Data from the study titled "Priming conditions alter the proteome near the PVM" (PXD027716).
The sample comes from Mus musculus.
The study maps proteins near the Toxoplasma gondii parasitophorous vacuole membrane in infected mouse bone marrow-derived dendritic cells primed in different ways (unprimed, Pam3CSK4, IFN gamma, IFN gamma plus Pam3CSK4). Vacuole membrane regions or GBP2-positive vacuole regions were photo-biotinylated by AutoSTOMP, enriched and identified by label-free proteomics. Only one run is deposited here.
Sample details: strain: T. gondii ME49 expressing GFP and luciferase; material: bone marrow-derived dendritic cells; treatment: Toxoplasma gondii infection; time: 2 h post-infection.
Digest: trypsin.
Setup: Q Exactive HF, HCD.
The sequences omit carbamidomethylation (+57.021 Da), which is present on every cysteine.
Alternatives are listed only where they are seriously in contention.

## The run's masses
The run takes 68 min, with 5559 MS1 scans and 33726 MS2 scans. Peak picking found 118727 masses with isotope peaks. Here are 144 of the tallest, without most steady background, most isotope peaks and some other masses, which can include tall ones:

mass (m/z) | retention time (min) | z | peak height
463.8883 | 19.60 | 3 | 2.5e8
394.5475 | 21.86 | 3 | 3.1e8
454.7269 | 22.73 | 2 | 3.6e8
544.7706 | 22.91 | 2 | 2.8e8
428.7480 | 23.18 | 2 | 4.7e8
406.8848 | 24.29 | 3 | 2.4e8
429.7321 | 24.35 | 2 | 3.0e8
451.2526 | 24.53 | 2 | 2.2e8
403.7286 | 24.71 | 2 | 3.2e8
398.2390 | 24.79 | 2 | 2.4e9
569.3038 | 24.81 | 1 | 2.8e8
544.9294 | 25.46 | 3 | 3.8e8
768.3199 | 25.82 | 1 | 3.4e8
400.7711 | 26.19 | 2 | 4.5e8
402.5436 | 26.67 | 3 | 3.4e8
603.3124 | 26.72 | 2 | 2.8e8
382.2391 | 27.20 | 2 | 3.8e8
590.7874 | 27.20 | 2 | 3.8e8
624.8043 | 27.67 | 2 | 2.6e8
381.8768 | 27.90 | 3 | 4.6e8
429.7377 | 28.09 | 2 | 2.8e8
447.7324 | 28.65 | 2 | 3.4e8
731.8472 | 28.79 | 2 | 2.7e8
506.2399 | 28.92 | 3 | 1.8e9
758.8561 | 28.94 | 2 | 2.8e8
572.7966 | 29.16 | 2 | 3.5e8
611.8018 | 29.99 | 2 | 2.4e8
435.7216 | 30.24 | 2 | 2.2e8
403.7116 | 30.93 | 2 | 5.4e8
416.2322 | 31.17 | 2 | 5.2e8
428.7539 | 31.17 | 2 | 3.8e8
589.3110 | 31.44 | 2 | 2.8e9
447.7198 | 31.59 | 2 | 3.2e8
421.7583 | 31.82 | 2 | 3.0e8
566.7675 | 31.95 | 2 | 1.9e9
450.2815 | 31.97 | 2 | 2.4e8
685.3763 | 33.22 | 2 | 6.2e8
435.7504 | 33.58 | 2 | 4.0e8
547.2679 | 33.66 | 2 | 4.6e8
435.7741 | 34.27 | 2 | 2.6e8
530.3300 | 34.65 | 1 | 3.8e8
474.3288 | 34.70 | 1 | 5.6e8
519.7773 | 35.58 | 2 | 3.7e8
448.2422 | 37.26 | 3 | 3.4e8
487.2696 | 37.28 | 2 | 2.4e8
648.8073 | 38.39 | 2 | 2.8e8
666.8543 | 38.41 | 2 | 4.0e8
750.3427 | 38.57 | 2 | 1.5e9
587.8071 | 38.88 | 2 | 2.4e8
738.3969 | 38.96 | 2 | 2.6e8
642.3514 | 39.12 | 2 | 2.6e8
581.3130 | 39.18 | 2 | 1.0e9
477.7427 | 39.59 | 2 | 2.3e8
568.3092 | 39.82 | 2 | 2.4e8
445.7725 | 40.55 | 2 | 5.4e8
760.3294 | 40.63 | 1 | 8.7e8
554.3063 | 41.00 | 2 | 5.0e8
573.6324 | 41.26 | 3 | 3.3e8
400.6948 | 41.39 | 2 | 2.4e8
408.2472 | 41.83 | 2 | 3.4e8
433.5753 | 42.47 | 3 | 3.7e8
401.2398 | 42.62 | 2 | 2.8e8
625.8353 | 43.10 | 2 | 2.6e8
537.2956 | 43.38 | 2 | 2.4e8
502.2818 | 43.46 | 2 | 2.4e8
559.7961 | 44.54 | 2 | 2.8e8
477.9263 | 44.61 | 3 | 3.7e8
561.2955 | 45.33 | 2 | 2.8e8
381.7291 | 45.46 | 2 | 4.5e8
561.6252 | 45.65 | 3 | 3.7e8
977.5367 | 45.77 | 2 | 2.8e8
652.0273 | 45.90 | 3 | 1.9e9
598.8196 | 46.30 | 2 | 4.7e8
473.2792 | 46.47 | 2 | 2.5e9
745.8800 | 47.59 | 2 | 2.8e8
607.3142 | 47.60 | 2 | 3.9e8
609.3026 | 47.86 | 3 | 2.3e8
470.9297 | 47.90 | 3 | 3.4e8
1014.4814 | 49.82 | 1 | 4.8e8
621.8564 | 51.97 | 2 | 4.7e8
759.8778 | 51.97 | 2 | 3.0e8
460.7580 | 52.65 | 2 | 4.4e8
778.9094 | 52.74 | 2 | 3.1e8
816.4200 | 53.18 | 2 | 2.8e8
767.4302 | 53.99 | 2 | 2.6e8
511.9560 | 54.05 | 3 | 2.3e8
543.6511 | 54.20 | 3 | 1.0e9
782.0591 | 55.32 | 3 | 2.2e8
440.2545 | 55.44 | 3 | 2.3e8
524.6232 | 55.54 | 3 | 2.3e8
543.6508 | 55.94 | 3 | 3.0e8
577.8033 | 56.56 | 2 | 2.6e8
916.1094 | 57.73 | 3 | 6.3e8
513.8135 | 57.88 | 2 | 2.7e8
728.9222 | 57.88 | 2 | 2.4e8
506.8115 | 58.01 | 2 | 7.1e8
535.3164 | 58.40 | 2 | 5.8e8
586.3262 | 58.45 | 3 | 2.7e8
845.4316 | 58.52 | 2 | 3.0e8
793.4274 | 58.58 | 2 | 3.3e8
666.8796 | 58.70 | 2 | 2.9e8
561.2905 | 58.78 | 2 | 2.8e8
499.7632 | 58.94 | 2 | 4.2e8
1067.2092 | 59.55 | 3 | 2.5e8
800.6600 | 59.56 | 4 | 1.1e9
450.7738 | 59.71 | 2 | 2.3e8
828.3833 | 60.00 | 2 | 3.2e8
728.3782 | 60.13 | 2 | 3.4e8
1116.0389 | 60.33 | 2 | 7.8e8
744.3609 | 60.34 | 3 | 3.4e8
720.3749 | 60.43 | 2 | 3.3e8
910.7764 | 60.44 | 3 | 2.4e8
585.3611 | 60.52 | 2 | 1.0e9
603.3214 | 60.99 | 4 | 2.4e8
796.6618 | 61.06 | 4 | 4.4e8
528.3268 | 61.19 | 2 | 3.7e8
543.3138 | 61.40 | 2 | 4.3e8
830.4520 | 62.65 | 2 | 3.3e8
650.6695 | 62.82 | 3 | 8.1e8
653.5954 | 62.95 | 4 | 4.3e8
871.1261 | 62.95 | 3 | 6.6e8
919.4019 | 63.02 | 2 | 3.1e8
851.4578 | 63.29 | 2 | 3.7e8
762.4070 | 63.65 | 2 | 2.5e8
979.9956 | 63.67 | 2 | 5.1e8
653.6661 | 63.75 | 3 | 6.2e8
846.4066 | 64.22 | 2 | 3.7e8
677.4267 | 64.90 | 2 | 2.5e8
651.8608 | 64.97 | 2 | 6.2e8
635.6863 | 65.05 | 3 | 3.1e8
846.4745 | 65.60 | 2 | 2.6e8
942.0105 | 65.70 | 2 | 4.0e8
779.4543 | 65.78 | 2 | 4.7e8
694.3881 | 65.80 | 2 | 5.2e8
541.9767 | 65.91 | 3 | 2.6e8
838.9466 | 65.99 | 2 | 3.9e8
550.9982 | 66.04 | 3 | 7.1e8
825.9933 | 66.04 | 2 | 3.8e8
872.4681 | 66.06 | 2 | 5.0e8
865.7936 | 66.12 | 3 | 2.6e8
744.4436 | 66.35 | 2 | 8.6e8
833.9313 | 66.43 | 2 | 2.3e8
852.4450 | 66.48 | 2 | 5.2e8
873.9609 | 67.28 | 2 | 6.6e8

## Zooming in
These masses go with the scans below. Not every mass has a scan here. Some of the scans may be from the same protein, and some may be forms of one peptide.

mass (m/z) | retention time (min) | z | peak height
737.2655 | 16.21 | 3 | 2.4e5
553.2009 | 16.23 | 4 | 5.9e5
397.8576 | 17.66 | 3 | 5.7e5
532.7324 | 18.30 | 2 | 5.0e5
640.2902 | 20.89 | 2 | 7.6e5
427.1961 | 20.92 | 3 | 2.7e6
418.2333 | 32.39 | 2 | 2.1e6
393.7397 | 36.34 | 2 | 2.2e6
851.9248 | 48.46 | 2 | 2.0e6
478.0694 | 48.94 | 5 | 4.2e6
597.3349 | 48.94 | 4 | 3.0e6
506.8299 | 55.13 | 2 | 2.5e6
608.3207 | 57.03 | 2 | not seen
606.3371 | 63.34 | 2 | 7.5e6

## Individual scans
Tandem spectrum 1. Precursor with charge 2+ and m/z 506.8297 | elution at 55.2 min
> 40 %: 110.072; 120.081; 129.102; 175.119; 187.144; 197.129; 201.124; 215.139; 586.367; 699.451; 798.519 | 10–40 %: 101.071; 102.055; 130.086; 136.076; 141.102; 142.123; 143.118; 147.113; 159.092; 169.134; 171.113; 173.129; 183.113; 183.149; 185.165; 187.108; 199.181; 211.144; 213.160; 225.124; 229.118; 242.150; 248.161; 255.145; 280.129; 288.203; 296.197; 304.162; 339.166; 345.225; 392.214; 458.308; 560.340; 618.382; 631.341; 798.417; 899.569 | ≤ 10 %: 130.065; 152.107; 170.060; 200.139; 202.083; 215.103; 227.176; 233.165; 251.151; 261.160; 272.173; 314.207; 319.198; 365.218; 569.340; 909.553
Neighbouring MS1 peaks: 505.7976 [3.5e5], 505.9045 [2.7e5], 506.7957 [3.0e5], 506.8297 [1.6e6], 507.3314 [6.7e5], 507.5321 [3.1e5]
Proposed peptide: LTVLQLGIR
Reliability: near certain, 99%
Peak assignments: 175.12 [y1 +R], 288.20 [y2 +I], 345.23 [y3 +G], 458.31 [y4 +L], 586.37 [y5 +Q], 699.45 [y6 +L], 798.52 [y7 +V], 899.57 [y8 +T], 215.14 [b2 +LT], 314.21 [b3 +V], 569.34 [y5-NH3], 197.13 [b2-H2O], 296.20 [b3-H2O], 187.14 [a2], 101.07 [immonium Q]

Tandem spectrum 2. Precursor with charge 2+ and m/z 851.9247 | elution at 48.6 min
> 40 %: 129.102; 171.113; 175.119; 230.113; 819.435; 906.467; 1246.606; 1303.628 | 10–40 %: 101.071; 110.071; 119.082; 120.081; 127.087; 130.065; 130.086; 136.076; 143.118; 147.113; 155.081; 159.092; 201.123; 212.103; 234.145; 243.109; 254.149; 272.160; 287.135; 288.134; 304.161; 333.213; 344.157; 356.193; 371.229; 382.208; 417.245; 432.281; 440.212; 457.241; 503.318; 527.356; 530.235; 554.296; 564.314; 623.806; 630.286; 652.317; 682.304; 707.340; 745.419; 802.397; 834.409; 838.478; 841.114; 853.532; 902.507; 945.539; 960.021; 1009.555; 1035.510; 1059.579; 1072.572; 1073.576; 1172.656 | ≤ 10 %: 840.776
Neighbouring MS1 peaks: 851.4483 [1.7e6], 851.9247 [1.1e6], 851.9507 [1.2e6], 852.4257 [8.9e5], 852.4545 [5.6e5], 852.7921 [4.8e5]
Proposed peptide: GITQGPNESPSAFLER
Reliability: near certain, 99%
Peak assignments: 175.12 [y1 +R], 304.16 [y2 +E], 417.25 [y3 +L], 564.31 [y4 +F], 819.44 [y7 +PSA], 906.47 [y8 +S], 1035.51 [y9 +E], 1246.61 [y11 +PN], 623.81 [y11++], 1303.63 [y12 +G], 652.32 [y12++], 171.11 [b2 +GI], 272.16 [b3 +T], 457.24 [b5 +QG], 554.30 [b6 +P], 287.14 [y2-NH3], 707.34 [y13-H2O++], 254.15 [b3-H2O], 382.21 [b4-H2O], 440.21 [b5-NH3], 143.12 [a2], 127.09 [GP-CO internal], 155.08 [GP internal], 212.10 [PN internal], 230.11 [TQ internal], 101.07 [immonium Q], 120.08 [immonium F]

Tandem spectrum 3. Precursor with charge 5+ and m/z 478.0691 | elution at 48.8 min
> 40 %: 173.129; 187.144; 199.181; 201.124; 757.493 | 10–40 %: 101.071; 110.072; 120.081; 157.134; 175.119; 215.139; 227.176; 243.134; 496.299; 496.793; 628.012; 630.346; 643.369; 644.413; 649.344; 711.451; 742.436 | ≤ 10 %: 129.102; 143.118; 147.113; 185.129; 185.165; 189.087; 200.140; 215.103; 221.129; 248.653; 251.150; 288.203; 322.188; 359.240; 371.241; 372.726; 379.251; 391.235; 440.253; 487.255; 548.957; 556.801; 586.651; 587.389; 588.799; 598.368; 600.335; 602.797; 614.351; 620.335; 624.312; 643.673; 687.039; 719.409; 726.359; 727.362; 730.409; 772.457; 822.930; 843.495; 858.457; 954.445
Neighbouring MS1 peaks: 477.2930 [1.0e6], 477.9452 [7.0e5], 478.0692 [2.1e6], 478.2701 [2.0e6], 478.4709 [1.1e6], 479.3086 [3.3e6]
Proposed peptide: TLLISTLHRPM[Oxidation]DLHVFHALR
Reliability: near certain, 99%
Peak assignments: 175.12 [y1 +R], 288.20 [y2 +L], 359.24 [y3 +A], 496.30 [y4 +H], 248.65 [y4++], 643.37 [y5 +F], 322.19 [y5++], 742.44 [y6 +V], 440.25 [y7++ +H], 496.79 [y8++ +L], 822.93 [y13++], 548.96 [y13+++], 586.65 [y14+++ +L], 620.34 [y15+++ +T], 649.34 [y16+++ +S], 687.04 [y17+++ +I], 215.14 [b2 +TL], 187.14 [a2], 110.07 [immonium H], 120.08 [immonium F]
Further peaks fit a co-eluting peptide: KTQEILSQLPFK [z=3] - 147.11 [y1], 391.24 [y3], 487.26 [b4], 600.34 [b5], 719.41 [y6]

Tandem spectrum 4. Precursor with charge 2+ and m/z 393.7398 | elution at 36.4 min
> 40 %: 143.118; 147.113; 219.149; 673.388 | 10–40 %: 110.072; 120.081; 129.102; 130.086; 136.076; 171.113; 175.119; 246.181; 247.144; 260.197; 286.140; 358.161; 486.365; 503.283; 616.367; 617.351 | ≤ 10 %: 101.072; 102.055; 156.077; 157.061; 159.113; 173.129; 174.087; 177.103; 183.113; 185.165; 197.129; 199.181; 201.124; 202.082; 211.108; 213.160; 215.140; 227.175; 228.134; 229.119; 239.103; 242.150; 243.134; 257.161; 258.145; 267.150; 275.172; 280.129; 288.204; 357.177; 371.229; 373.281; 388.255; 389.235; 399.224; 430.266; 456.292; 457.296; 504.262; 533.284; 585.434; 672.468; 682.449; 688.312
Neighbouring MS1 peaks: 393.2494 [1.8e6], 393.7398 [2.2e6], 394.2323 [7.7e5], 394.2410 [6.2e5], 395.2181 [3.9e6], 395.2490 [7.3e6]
Proposed peptide: LGIDLQK
Reliability: near certain, 98%
Peak assignments: 147.11 [y1 +K], 275.17 [y2 +Q], 388.26 [y3 +L], 503.28 [y4 +D], 616.37 [y5 +I], 673.39 [y6 +G], 171.11 [b2 +LG], 399.22 [b4 +ID], 129.10 [y1-H2O], 130.09 [y1-NH3], 257.16 [y2-H2O], 258.15 [y2-NH3], 371.23 [y3-NH3], 143.12 [a2], 201.12 [ID-CO internal], 229.12 [ID internal], 242.15 [LQ internal], 286.14 [GID internal], 357.18 [DLQ internal], 101.07 [immonium Q]

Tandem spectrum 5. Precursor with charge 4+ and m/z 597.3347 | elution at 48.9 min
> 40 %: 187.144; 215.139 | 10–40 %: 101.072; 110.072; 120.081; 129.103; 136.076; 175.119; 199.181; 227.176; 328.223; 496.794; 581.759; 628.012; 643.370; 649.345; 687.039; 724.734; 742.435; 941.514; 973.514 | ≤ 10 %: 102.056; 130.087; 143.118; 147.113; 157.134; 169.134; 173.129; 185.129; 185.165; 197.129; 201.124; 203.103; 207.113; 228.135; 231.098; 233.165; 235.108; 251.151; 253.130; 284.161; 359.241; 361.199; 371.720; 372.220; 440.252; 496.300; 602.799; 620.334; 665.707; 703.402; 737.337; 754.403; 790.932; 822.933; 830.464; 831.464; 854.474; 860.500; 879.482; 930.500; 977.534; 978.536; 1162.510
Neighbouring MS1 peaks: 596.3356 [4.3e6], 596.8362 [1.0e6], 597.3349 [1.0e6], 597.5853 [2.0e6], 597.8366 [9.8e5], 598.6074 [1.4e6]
Same neutral mass as scan 3, in a different charge state and at about the same time. Shared peaks include that scan's y4, y5, y6, y7++, y8++, y15+++, y16+++ and y17+++.
Proposed peptide: TLLISTLHRPM[Oxidation]DLHVFHALR
Reliability: near certain, 99%
Peak assignments: 175.12 [y1 +R], 359.24 [y3 +AL], 496.30 [y4 +H], 643.37 [y5 +F], 742.44 [y6 +V], 371.72 [y6++], 440.25 [y7++ +H], 496.79 [y8++ +L], 754.40 [y12++], 620.33 [y15+++ +TLH], 973.51 [y16++ +S], 649.35 [y16+++], 687.04 [y17+++ +I], 724.73 [y18+++ +L], 215.14 [b2 +TL], 328.22 [b3 +L], 941.51 [y16-CH4SO++], 197.13 [b2-H2O], 187.14 [a2], 157.13 [AL-CO internal], 173.13 [IS-CO internal], 185.13 [AL internal], 199.18 [LL-CO internal], 201.12 [IS internal], 227.18 [LL internal], 251.15 [LH internal], 110.07 [immonium H], 120.08 [immonium F]

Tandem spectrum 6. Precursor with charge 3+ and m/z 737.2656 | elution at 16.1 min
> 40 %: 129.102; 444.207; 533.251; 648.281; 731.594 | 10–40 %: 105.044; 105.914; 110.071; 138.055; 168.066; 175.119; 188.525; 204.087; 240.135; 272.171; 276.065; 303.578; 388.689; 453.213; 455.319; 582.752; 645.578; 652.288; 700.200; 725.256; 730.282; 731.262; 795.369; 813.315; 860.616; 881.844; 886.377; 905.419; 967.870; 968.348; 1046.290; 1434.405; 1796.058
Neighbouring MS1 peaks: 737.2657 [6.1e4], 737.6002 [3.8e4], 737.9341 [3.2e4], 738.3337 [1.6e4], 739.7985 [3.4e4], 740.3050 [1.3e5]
Proposed peptide: CDGDHDCADGSDEKDCTPR
Reliability: near certain, 99%
Peak assignments: 175.12 [y1 +R], 272.17 [y2 +P], 533.25 [y4 +CT], 648.28 [y5 +D], 388.69 [y6++ +K], 905.42 [y7 +E], 453.21 [y7++], 582.75 [y10++ +GSD], 813.32 [y14++], 881.84 [y15++ +H], 967.87 [y17++ +GD], 645.58 [y17+++], 276.07 [b2 +CD], 700.20 [b6], 1046.29 [b9 +CAD], 1434.41 [b13], 444.21 [y7-H2O++], 731.26 [precursor-H2O+++], 731.59 [precursor-NH3+++], 110.07 [immonium H]

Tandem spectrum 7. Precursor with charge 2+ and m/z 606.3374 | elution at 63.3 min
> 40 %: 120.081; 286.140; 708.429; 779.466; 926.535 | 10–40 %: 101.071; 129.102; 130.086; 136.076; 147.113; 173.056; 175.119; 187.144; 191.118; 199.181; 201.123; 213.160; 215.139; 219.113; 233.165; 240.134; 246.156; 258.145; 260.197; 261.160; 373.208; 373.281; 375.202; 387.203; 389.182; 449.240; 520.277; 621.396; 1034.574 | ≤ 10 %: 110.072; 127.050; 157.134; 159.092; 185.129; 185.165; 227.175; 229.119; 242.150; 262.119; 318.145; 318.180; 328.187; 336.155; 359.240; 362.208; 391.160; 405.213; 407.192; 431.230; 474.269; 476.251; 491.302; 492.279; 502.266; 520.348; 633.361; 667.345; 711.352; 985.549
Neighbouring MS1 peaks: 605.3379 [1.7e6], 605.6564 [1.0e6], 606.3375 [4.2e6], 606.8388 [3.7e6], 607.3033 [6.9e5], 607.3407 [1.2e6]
Proposed peptide: GDLFASTFLIK
Reliability: near certain, 99%
Peak assignments: 147.11 [y1 +K], 260.20 [y2 +I], 373.28 [y3 +L], 520.35 [y4 +F], 621.40 [y5 +T], 708.43 [y6 +S], 779.47 [y7 +A], 926.54 [y8 +F], 173.06 [b2 +GD], 286.14 [b3 +L], 129.10 [y1-H2O], 130.09 [y1-NH3], 258.15 [a3], 191.12 [FA-CO internal], 199.18 [LI-CO internal], 201.12 [DL-CO internal], 219.11 [FA internal], 227.18 [LI internal], 229.12 [DL internal], 233.17 [LF-CO internal], 261.16 [LF internal], 318.15 [STF-H2O internal], 336.16 [STF internal], 362.21 [TFL internal], 407.19 [FAST internal], 449.24 [STFL internal], 120.08 [immonium F]

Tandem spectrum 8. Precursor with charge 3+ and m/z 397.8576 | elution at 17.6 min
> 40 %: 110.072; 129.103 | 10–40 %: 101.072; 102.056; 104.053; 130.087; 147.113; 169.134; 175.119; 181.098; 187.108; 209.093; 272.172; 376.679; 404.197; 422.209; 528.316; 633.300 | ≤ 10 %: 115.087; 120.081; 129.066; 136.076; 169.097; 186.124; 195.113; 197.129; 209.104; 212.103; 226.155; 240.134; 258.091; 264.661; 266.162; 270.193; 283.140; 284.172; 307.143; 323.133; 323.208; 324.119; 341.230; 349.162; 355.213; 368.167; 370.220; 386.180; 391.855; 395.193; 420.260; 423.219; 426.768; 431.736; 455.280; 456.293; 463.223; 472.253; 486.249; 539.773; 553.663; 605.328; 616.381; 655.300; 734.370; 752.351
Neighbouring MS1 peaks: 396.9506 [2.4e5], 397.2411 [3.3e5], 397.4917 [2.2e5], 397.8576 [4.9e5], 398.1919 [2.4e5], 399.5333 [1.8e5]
Proposed peptide: QPDVPNHPCK
Reliability: near certain, 99%
Peak assignments: 147.11 [y1 +K], 307.14 [y2 +C], 404.20 [y3 +P], 655.30 [y5 +NH], 752.35 [y6 +P], 376.68 [y6++], 129.10 [y1-H2O], 130.09 [y1-NH3], 368.17 [y6-NH3++], 209.09 [b2-NH3], 323.13 [b3-H2O], 324.12 [b3-NH3], 633.30 [b6-H2O], 386.18 [b7-NH3++], 101.07 [a1], 391.86 [precursor-H2O+++], 349.16 [PNH internal], 110.07 [immonium H]

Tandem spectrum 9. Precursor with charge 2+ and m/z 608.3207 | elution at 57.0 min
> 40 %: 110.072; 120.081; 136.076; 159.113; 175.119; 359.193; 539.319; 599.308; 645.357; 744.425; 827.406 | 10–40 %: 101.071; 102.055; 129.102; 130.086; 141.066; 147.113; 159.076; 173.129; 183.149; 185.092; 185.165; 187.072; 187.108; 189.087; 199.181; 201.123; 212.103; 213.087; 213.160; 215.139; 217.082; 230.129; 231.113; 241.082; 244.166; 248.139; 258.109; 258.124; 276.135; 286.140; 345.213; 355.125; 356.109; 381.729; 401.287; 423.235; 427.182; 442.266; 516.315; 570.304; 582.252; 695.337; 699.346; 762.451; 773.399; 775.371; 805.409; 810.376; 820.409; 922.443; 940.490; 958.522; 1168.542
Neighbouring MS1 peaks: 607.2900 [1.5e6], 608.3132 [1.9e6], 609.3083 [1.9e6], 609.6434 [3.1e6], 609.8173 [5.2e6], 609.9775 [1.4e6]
Proposed peptide: QEDVVEDLLR
Reliability: very likely, 85%
Alternative assignments: KETVMGQPTPK - long shot, 10%
More than one peptide fits the precursor and some of the fragments.
Peak assignments (first sequence): 175.12 [y1 +R], 401.29 [y3 +LL], 516.32 [y4 +D], 645.36 [y5 +E], 744.43 [y6 +V], 958.52 [y8 +DV], 258.11 [b2 +QE], 241.08 [b2-NH3], 355.13 [b3-H2O], 356.11 [b3-NH3], 101.07 [a1], 599.31 [precursor-H2O++], 102.06 [immonium E]

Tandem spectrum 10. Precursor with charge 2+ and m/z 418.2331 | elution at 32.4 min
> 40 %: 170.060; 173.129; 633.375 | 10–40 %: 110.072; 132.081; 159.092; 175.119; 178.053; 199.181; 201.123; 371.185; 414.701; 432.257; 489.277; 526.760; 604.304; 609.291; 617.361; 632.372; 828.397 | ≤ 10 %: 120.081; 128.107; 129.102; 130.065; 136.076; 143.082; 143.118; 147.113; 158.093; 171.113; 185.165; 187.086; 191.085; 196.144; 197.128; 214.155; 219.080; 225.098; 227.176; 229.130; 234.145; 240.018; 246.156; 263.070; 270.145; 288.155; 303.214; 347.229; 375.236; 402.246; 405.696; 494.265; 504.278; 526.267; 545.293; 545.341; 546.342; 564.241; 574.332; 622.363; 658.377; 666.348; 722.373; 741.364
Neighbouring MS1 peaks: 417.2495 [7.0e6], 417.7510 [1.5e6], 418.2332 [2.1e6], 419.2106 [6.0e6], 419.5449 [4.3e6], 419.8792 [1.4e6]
Proposed peptide: LLDM[Oxidation]LSK
Reliability: very likely, 90%
Peak assignments: 147.11 [y1 +K], 234.15 [y2 +S], 347.23 [y3 +L], 494.27 [y4 +M[Oxidation]], 609.29 [y5 +D], 722.37 [y6 +L], 227.18 [b2 +LL], 129.10 [y1-H2O], 545.29 [y5-CH4SO], 658.38 [y6-CH4SO], 199.18 [a2]
Further peaks fit a co-eluting peptide: WQISHDSLNR [z=3] - 175.12 [y1], 402.25 [y3], 489.28 [y4], 604.30 [y5], 741.36 [y6], 828.40 [y7]

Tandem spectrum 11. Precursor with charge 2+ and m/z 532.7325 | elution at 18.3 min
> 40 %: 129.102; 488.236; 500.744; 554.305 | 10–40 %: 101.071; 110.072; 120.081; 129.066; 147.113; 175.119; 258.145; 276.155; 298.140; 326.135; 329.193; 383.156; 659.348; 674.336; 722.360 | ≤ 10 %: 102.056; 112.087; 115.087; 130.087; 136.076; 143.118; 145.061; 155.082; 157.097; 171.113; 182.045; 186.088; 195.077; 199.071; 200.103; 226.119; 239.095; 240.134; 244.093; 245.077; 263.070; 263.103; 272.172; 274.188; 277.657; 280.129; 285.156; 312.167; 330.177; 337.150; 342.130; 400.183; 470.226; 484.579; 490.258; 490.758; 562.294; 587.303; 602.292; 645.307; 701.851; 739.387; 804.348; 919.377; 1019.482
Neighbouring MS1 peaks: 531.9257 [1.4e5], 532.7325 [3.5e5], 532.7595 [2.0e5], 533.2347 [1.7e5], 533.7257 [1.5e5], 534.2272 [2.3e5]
Proposed peptide: GADM[Oxidation]SVPDEK
Reliability: near certain, 99%
Peak assignments: 147.11 [y1 +K], 276.16 [y2 +E], 488.24 [y4 +PD], 587.30 [y5 +V], 674.34 [y6 +S], 129.07 [b2 +GA], 244.09 [b3 +D], 129.10 [y1-H2O], 130.09 [y1-NH3], 258.15 [y2-H2O], 470.23 [y4-H2O], 804.35 [y7-NH3], 919.38 [y8-NH3], 101.07 [a2], 342.13 [PDE internal], 102.06 [immonium E]

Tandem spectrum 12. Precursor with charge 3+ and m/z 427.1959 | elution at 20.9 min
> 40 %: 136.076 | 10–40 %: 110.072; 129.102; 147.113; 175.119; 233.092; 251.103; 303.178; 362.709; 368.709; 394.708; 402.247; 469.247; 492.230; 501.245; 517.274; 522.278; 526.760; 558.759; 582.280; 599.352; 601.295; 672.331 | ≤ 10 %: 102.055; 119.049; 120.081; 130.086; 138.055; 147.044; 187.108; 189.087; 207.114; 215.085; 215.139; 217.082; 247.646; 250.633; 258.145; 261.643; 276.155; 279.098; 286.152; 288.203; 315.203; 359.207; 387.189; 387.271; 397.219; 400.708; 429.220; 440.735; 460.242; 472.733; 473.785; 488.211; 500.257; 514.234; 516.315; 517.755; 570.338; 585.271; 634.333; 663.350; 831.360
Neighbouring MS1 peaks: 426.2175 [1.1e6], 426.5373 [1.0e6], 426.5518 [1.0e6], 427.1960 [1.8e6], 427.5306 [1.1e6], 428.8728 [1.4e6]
Proposed peptide: YDGSGHM[Oxidation]EVLR
Reliability: near certain, 99%
Peak assignments: 175.12 [y1 +R], 288.20 [y2 +L], 387.27 [y3 +V], 516.32 [y4 +E], 663.35 [y5 +M[Oxidation]], 400.71 [y6++ +H], 429.22 [y7++ +G], 472.73 [y8++ +S], 501.25 [y9++ +G], 558.76 [y10++ +D], 279.10 [b2 +YD], 599.35 [y5-CH4SO], 368.71 [y6-CH4SO++], 397.22 [y7-CH4SO++], 440.74 [y8-CH4SO++], 469.25 [y9-CH4SO++], 526.76 [y10-CH4SO++], 251.10 [a2], 102.06 [immonium E], 110.07 [immonium H], 136.08 [immonium Y]

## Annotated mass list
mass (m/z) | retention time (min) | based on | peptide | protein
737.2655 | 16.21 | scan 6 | CDGDHDCADGSDEKDCTPR | Lrp1
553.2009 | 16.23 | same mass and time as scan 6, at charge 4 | CDGDHDCADGSDEKDCTPR | Lrp1
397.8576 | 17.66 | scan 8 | QPDVPNHPCK | Lrp1
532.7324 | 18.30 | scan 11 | GADM[Oxidation]SVPDEK | Ankfy1
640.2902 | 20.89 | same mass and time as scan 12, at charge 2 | YDGSGHM[Oxidation]EVLR | Lrp1
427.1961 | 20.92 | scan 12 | YDGSGHM[Oxidation]EVLR | Lrp1
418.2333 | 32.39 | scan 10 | LLDM[Oxidation]LSK | Ankfy1
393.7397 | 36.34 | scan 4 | LGIDLQK | Vrk2
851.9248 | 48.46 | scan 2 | GITQGPNESPSAFLER | gag-pro-pol
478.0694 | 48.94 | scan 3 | TLLISTLHRPM[Oxidation]DLHVFHALR | Lrp1
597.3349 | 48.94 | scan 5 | TLLISTLHRPM[Oxidation]DLHVFHALR | Lrp1
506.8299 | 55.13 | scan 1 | LTVLQLGIR | Vrk2
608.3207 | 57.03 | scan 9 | QEDVVEDLLR | -
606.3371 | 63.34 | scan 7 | GDLFASTFLIK | Ankfy1

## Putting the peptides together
- Scans 1 and 4: 2 peptides of Serine/threonine-protein kinase VRK2 (Vrk2, Q8BN21). These scans cover residues 124-130 and 141-149 of its 503 residues.
- Scans 3, 5, 6, 8 and 12: 4 peptides of Prolow-density lipoprotein receptor-related protein 1 (Lrp1, Q91ZX7). These scans cover residues 1464-1474, 3267-3296 and 3595-3613 of its 4545 residues.
- Scans 7, 10 and 11: 3 peptides of Rabankyrin-5 (Ankfy1, Q810B6). These scans cover residues 300-310, 678-687 and 1094-1100 of its 1169 residues.